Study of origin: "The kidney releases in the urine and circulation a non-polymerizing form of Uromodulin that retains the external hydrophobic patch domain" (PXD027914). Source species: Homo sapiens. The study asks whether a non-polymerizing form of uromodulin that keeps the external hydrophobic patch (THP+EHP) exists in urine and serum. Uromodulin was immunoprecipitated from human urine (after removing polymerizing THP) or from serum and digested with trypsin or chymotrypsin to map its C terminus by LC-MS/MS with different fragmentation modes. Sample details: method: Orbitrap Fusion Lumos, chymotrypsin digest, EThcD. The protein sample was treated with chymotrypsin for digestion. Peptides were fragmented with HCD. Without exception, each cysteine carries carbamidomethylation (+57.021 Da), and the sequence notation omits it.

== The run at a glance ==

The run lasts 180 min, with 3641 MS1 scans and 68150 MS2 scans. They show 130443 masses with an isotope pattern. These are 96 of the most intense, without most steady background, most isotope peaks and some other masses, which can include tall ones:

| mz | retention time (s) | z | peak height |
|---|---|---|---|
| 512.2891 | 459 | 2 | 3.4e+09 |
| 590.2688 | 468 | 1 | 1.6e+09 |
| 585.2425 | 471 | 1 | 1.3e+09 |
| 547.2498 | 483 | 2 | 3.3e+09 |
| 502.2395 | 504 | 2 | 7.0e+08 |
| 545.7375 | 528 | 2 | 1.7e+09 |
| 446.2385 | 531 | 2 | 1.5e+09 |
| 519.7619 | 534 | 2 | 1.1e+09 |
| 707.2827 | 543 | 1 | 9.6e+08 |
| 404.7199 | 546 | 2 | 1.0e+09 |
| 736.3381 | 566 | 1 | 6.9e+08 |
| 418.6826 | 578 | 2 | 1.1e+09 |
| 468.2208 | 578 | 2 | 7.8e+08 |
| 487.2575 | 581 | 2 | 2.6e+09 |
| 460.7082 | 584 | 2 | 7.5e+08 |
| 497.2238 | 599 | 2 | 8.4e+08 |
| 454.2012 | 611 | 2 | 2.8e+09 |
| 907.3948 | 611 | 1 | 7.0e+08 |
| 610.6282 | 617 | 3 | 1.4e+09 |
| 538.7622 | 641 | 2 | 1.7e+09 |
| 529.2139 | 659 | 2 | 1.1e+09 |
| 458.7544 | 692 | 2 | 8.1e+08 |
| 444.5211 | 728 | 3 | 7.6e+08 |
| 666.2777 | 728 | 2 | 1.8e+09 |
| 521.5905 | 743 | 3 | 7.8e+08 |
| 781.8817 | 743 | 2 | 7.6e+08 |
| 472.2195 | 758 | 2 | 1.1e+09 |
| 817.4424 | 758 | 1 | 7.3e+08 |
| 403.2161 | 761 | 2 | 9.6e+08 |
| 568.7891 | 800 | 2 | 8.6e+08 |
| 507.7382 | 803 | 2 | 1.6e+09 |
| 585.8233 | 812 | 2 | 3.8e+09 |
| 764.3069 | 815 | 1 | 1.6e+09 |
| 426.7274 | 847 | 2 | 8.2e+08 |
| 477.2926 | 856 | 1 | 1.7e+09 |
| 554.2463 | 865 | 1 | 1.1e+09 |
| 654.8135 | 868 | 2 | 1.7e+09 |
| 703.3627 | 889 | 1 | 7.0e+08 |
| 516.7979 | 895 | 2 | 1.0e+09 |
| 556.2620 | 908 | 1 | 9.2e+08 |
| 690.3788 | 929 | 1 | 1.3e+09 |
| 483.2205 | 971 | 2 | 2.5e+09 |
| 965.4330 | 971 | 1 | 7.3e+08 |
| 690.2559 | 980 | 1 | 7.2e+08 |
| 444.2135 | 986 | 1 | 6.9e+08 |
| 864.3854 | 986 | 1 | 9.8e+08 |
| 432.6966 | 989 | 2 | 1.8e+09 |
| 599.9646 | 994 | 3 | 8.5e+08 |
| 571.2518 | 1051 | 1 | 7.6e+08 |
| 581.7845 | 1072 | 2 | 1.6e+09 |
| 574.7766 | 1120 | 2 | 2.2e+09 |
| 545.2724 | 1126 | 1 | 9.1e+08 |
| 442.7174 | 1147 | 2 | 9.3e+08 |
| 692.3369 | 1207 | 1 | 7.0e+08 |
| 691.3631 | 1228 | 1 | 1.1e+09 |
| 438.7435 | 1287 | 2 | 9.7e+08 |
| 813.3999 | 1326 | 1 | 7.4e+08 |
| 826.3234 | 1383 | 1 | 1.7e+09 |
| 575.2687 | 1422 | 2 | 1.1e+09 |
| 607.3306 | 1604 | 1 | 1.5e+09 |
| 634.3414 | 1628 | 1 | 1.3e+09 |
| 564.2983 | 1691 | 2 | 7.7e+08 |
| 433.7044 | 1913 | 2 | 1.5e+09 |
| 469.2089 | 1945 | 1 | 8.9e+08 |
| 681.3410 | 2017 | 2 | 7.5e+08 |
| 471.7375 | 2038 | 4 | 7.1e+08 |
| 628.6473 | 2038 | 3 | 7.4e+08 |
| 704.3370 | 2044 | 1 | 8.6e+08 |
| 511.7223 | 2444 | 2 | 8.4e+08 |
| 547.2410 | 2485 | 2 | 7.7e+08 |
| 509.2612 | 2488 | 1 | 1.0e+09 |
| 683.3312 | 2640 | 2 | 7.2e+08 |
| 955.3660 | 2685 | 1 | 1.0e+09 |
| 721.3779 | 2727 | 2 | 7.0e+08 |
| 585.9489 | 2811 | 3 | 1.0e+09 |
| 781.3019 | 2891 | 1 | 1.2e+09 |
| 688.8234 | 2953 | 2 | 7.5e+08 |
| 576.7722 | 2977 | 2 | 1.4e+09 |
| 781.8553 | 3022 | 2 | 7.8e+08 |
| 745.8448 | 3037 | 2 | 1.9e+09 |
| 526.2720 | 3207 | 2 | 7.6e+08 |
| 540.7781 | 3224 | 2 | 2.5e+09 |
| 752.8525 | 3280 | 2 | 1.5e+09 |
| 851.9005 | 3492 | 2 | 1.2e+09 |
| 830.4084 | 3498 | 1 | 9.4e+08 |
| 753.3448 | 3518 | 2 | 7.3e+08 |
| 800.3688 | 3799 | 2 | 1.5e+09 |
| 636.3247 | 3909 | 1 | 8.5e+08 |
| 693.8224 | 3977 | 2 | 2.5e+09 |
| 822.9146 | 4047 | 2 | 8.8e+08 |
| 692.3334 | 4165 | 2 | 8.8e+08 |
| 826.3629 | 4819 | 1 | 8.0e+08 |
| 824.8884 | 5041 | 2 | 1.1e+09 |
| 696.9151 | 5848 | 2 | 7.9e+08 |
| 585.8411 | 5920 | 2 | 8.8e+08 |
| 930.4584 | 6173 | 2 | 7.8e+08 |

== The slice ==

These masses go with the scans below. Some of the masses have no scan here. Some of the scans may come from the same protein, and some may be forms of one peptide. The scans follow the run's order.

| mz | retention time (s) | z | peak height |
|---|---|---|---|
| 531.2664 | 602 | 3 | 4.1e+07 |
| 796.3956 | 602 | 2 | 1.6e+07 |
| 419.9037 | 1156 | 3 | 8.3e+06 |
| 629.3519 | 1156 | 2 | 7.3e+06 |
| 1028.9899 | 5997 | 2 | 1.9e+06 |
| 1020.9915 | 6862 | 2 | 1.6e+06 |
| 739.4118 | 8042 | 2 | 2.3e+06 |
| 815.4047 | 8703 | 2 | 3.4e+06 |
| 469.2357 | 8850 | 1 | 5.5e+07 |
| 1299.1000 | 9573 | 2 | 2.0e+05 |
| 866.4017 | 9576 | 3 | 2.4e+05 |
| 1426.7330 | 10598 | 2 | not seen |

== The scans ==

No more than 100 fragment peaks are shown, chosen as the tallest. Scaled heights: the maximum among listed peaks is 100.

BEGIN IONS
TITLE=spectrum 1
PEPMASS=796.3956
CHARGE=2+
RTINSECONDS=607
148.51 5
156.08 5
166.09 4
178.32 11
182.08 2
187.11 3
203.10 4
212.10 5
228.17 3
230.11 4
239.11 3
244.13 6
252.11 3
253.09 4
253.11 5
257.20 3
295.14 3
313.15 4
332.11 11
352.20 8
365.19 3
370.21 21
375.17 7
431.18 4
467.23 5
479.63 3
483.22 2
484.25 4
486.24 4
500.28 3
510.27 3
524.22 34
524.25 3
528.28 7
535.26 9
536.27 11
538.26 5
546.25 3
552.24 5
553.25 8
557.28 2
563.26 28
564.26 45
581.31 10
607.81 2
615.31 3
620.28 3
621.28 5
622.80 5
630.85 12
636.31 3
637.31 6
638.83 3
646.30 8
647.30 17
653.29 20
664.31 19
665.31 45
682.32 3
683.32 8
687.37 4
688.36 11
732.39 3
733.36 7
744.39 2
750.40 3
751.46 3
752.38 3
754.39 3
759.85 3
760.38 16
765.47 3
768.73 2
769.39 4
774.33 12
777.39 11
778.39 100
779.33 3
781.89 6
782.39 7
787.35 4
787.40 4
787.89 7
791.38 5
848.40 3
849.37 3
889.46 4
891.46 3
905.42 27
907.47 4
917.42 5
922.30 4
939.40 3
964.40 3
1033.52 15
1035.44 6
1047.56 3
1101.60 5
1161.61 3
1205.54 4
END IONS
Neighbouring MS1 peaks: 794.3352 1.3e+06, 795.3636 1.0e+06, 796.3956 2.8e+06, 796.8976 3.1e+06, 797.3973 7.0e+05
Best hit: TDDVKKGGPGRGGSGGF
Confidence: 0.99
Fragment assignments: y1+ 166.09, b3+ 332.11, b4+ 431.18, y13++ 581.31, y7-NH3+ 620.28, y14++ 630.85, y7+ 637.31, b6+ 687.37, y15++ 688.36, b7+ 744.39, p-H2O++ 787.40, p-H2O++ iso1 787.89, y9+ 791.38, y10+ 848.40, y11+ 905.42, y12+ 1033.52, y13+ 1161.61

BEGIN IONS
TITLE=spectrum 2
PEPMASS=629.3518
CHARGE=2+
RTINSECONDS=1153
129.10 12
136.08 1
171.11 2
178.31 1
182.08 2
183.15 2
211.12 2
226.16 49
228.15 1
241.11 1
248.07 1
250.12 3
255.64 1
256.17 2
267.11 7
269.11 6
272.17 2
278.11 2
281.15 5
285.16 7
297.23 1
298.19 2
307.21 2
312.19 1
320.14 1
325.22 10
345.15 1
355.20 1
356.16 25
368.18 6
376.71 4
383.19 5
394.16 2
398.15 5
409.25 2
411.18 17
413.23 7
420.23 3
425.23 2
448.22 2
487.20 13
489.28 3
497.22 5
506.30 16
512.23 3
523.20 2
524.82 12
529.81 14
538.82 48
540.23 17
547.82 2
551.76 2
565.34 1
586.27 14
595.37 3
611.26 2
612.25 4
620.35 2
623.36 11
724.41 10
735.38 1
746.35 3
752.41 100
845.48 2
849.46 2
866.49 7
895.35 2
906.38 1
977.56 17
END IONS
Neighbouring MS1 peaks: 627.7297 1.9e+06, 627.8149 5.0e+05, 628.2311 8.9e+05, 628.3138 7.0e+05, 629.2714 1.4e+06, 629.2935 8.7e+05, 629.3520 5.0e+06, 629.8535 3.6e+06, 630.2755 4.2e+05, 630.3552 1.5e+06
Best hit: ARGQPLEPKVY
Confidence: 0.99
Fragment assignments: immonium Y 136.08, y1+ 182.08, b2-NH3+ 211.12, internal PK 226.16, b2+ 228.15, b5++ 255.64, y2+ 281.15, b6++ 312.19, internal PKV 325.22, internal EPK 355.20, b7++ 376.71, y3+ 409.25, b4+ 413.23, b8++ 425.23, b9++ 489.28, y4+ 506.30, b10-H2O++ 529.81, b10++ 538.82, internal PLEPK 565.34, a6+ 595.37, p-H2O++ 620.35, b6+ 623.36, a7+ 724.41, b7-NH3+ 735.38, b7+ 752.41, y7+ 845.48, b8+ 849.46, b9+ 977.56

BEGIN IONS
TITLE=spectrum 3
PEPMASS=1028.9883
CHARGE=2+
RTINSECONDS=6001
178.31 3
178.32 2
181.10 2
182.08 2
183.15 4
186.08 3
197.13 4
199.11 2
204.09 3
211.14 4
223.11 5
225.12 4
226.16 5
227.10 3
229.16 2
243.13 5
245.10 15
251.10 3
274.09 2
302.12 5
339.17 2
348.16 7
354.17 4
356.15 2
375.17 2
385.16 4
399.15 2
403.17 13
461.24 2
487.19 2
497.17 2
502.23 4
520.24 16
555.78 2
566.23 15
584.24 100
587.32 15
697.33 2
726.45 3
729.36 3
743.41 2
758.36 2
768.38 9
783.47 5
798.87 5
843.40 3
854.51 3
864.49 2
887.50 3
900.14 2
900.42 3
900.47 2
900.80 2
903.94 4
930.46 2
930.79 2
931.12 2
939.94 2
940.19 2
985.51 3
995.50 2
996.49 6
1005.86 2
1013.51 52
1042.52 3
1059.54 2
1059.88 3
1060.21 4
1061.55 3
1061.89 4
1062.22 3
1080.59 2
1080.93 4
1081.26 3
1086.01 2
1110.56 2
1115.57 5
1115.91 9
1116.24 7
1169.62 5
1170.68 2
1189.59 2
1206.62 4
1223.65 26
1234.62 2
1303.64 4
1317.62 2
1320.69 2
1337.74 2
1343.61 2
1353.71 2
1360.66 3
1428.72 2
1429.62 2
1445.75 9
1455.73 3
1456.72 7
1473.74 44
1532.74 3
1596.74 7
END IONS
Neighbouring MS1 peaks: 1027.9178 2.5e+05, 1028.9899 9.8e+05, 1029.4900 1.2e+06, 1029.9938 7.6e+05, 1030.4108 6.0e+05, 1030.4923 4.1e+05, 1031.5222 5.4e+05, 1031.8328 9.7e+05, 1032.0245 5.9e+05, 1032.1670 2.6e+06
Best hit: SYPLPKGPSDFNGLPM[+15.9949]GTY
Confidence: 0.99
Fragment assignments: y1+ 182.08, a2+ 223.11, b2+ 251.10, internal PM[+15.9949]G 302.12, b3+ 348.16, internal PM[+15.9949]GT 403.17, b4+ 461.24, y4+ 487.19, y5-CH4SO+ 520.24, y5-H2O+ 566.23, y5+ 584.24, y6+ 697.33, b7+ 743.41, y15++ 798.87, y17++ 903.94, b10+ 1042.52, b11+ 1189.59, b12+ 1303.64, b13+ 1360.66, a14+ 1445.75, b14-H2O+ 1455.73, b14-NH3+ 1456.72, b14+ 1473.74, y15-CH4SO+ 1532.74, y15+ 1596.74

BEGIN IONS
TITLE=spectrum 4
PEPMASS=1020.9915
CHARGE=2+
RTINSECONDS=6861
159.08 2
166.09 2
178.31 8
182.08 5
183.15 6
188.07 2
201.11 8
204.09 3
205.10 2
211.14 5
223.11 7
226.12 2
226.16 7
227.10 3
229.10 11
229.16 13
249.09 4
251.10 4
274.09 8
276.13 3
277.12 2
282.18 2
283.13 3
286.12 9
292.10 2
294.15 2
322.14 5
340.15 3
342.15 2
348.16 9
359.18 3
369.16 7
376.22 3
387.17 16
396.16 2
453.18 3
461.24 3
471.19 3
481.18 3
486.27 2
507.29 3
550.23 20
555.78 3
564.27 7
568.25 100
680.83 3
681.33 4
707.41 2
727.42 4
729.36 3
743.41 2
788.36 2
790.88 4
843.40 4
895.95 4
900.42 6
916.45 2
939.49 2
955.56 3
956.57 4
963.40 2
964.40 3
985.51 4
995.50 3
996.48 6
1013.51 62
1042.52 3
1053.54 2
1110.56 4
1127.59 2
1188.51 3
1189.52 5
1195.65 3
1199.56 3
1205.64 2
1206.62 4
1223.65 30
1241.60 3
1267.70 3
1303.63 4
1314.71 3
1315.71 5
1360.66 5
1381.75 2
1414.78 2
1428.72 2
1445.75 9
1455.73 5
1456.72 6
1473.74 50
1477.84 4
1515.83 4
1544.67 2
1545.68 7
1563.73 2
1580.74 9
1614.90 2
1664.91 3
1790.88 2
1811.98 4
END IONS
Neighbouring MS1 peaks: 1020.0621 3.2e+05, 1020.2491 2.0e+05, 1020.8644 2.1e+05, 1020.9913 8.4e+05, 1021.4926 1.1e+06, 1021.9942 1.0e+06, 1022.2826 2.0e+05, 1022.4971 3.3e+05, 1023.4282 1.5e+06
Against scan 3, this peptide measures about 15.99 Da lighter. Recurring here: that scan's b3+, b4+, b7+, b10+, b12+, b13+, b14+ and y1+. Shifted by that mass, divided by the ion's charge: that scan's y4+ to 471.19, y5+ to 568.25, y6+ to 681.33, y15+ to 1580.74, y15++ to 790.88.
Best hit: SYPLPKGPSDFNGLPMGTY
Confidence: 0.99
Fragment assignments: internal GT 159.08, y1+ 182.08, internal PL-CO 183.15, internal PM-CO 201.11, internal PL 211.14, a2+ 223.11, internal PK 226.16, internal PM 229.10, b2+ 251.10, y2+ 283.13, internal PMG 286.12, y3-H2O+ 322.14, y3+ 340.15, b3+ 348.16, internal PMGT 387.17, y4-H2O+ 453.18, b4+ 461.24, y4+ 471.19, y5-H2O+ 550.23, y5+ 568.25, b13++ 680.83, y6+ 681.33, b7+ 743.41, y15++ 790.88, y17++ 895.95, b10+ 1042.52, b12+ 1303.63, b13+ 1360.66, a14+ 1445.75, b14-H2O+ 1455.73, b14-NH3+ 1456.72, b14+ 1473.74, y15-NH3+ 1563.73, y15+ 1580.74, y17+ 1790.88

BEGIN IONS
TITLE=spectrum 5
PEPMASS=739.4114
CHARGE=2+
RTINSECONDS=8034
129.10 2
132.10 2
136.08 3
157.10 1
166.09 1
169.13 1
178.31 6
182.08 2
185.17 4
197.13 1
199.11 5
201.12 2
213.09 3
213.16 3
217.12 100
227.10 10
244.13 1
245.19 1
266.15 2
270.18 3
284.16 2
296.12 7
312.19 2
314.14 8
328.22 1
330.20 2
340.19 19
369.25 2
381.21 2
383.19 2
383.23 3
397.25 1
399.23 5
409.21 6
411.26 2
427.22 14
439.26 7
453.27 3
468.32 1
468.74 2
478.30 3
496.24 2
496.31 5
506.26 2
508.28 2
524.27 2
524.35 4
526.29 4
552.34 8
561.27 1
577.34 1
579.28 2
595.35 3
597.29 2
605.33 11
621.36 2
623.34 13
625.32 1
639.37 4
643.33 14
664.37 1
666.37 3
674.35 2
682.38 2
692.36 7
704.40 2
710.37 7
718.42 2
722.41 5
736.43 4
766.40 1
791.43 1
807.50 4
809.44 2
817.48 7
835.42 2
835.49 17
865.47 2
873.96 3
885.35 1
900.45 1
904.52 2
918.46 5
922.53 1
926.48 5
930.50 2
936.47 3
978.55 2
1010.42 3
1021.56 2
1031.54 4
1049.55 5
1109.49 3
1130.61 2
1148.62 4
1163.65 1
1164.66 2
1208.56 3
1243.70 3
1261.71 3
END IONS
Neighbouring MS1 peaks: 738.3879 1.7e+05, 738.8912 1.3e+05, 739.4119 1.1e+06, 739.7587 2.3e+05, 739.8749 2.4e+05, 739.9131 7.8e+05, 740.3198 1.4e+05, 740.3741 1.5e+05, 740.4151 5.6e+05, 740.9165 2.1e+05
Best hit: VLPELPSVPDTLPT
Confidence: 0.98
Fragment assignments: internal VP-CO 169.13, a2+ 185.17, internal VP 197.13, y2-H2O+ 199.11, internal PD 213.09, b2+ 213.16, y2+ 217.12, internal PE 227.10, internal PSV-H2O 266.15, internal PSV 284.16, internal PDT-H2O 296.12, y3-H2O+ 312.19, internal PDT 314.14, y3+ 330.20, internal LPE 340.19, internal PSVP 381.21, internal LPSV 397.25, a4+ 411.26, internal ELPS 427.22, b4+ 439.26, internal LPEL 453.27, internal PSVPD 496.24, internal PELPS 524.27, a5+ 524.35, b5+ 552.34, internal PSVPDT 597.29, internal PELPSV 623.34, y6-H2O+ 625.32, y6+ 643.33, b7-H2O+ 718.42, b7+ 736.43, a8+ 807.50, b8-H2O+ 817.48, b8+ 835.49, y9+ 926.48, y10-H2O+ 1021.56, b11-H2O+ 1130.61, b11+ 1148.62, b12-H2O+ 1243.70, b12+ 1261.71

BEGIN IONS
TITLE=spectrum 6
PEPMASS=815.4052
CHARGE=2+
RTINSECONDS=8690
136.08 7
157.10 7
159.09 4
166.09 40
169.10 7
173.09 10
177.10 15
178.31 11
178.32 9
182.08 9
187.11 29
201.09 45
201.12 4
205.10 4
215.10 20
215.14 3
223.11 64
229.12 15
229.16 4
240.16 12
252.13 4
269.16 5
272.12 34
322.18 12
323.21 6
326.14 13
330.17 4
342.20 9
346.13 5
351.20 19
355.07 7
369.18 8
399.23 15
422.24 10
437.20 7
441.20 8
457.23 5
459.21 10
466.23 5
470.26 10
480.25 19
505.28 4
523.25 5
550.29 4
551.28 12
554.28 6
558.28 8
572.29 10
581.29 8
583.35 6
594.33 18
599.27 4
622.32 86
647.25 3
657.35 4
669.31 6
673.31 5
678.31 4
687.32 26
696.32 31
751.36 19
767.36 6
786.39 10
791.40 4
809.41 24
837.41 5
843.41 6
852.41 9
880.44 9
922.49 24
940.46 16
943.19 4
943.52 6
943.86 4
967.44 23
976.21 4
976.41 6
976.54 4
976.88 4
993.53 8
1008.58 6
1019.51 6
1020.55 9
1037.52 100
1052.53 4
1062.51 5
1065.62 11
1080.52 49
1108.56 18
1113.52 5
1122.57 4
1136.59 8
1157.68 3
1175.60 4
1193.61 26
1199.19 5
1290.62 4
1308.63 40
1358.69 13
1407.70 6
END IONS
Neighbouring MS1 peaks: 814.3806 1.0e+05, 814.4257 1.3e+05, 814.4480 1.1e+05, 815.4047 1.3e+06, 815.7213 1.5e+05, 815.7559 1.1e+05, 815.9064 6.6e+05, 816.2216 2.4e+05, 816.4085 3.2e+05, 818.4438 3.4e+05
Best hit: AEAPPGVETDLIDVGF
Confidence: 0.99
Fragment assignments: y1+ 166.09, a2+ 173.09, b2+ 201.09, y2-H2O+ 205.10, y2+ 223.11, internal PPG 252.13, b3+ 272.12, y3+ 322.18, internal VET 330.17, internal DLI 342.20, internal ETD 346.13, internal PPGV 351.20, b4+ 369.18, y4+ 437.20, internal DLID 457.23, internal ETDL 459.21, b5+ 466.23, internal PPGVE 480.25, b6+ 523.25, y5+ 550.29, internal PPGVET 581.29, a7+ 594.33, internal PGVETD 599.27, b7+ 622.32, b8+ 751.36, b9+ 852.41, b10+ 967.44, a11+ 1052.53, b11-H2O+ 1062.51, b11+ 1080.52, b12-H2O+ 1175.60, b12+ 1193.61, b13-H2O+ 1290.62, b13+ 1308.63, y13+ 1358.69, b14+ 1407.70

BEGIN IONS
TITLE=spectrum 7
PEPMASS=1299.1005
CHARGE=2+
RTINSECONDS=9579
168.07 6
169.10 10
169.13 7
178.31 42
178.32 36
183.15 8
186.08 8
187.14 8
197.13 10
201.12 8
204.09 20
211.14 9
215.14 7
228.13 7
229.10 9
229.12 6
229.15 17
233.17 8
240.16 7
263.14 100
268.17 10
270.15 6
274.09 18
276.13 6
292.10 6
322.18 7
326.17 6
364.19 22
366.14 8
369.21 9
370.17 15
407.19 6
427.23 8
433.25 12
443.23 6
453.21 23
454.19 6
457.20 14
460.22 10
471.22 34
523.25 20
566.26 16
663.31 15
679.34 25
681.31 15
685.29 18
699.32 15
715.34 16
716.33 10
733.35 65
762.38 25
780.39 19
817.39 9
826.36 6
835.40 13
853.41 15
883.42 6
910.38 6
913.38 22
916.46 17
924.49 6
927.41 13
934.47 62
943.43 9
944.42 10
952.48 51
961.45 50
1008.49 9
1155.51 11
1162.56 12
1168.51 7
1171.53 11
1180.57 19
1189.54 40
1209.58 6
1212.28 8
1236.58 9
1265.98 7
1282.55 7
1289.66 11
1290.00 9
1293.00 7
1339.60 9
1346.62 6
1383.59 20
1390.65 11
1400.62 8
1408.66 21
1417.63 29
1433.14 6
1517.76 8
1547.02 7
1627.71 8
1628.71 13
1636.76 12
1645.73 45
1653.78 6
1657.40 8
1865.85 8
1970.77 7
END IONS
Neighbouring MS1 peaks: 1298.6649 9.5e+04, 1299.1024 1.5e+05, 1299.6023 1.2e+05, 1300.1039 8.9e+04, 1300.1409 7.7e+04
Best hit: TAPVGGPDGTVPMPMPMPMPSANTPF
Confidence: 0.90
Fragment assignments: internal AP 169.10, internal PV-CO 169.13, internal PV 197.13, internal TV 201.12, internal PM 229.10, y2+ 263.14, internal APV 268.17, b3+ 270.15, y3+ 364.19, b4+ 369.21, internal PSAN 370.17, internal PMPM 457.20, y4-H2O+ 460.22, internal PSANT 471.22, internal PVGGPD 523.25, internal PMPMPM 685.29, y7-H2O+ 715.34, y7-NH3+ 716.33, y7+ 733.35, b10-H2O+ 835.40, b10+ 853.41, b11-H2O+ 934.47, y9-H2O+ 943.43, y9-NH3+ 944.42, b11+ 952.48, y9+ 961.45, b13-H2O+ 1162.56, y11-H2O+ 1171.53, b13+ 1180.57, y11+ 1189.54, b15-H2O+ 1390.65, b15+ 1408.66, y13+ 1417.63, y15-H2O+ 1627.71, y15-NH3+ 1628.71, b17+ 1636.76, y15+ 1645.73

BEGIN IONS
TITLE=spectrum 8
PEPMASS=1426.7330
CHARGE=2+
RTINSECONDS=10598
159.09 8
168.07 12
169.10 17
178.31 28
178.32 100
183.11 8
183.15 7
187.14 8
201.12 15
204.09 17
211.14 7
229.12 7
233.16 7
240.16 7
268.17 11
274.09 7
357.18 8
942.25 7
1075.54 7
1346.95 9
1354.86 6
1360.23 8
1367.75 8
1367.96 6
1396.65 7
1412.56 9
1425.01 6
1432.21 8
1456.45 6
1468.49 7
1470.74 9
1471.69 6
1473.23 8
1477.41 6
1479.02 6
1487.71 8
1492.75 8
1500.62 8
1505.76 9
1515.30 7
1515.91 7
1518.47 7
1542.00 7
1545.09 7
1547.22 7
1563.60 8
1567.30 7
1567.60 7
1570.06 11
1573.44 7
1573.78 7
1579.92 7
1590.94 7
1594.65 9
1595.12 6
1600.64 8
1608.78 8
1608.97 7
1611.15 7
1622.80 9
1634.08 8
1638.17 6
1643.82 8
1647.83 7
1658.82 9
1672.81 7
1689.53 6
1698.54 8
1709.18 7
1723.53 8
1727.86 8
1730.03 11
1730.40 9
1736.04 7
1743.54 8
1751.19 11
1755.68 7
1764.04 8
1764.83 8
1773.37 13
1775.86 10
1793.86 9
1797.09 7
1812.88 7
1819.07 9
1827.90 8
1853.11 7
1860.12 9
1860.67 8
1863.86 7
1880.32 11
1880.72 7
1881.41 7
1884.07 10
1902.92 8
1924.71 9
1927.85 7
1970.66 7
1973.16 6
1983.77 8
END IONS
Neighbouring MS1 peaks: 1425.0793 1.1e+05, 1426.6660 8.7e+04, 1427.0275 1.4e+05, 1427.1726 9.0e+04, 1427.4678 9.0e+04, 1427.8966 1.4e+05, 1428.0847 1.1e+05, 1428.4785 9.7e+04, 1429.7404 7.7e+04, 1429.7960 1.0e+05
Best hit: none found

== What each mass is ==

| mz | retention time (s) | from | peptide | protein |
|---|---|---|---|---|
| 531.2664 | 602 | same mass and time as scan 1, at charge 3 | TDDVKKGGPGRGGSGGF | IST1 |
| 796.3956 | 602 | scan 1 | TDDVKKGGPGRGGSGGF | IST1 |
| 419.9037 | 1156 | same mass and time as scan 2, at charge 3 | ARGQPLEPKVY | - |
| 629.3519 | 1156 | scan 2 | ARGQPLEPKVY | - |
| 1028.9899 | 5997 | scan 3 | SYPLPKGPSDFNGLPM[+15.9949]GTY | IST1 |
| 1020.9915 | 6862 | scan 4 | SYPLPKGPSDFNGLPMGTY | IST1 |
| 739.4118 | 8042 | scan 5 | VLPELPSVPDTLPT | IST1 |
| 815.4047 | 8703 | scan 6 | AEAPPGVETDLIDVGF | IST1 |
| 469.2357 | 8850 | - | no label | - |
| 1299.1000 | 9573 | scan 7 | TAPVGGPDGTVPMPMPMPMPSANTPF | IST1 |
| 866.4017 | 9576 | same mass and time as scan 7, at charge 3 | TAPVGGPDGTVPMPMPMPMPSANTPF | IST1 |
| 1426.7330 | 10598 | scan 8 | no label | - |

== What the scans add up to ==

- Scans 1, 3, 4, 5, 6 and 7: 5 peptides of IST1 homolog (IST1, P53990). These scans cover residues 185-262 and 322-335 of its 364 residues.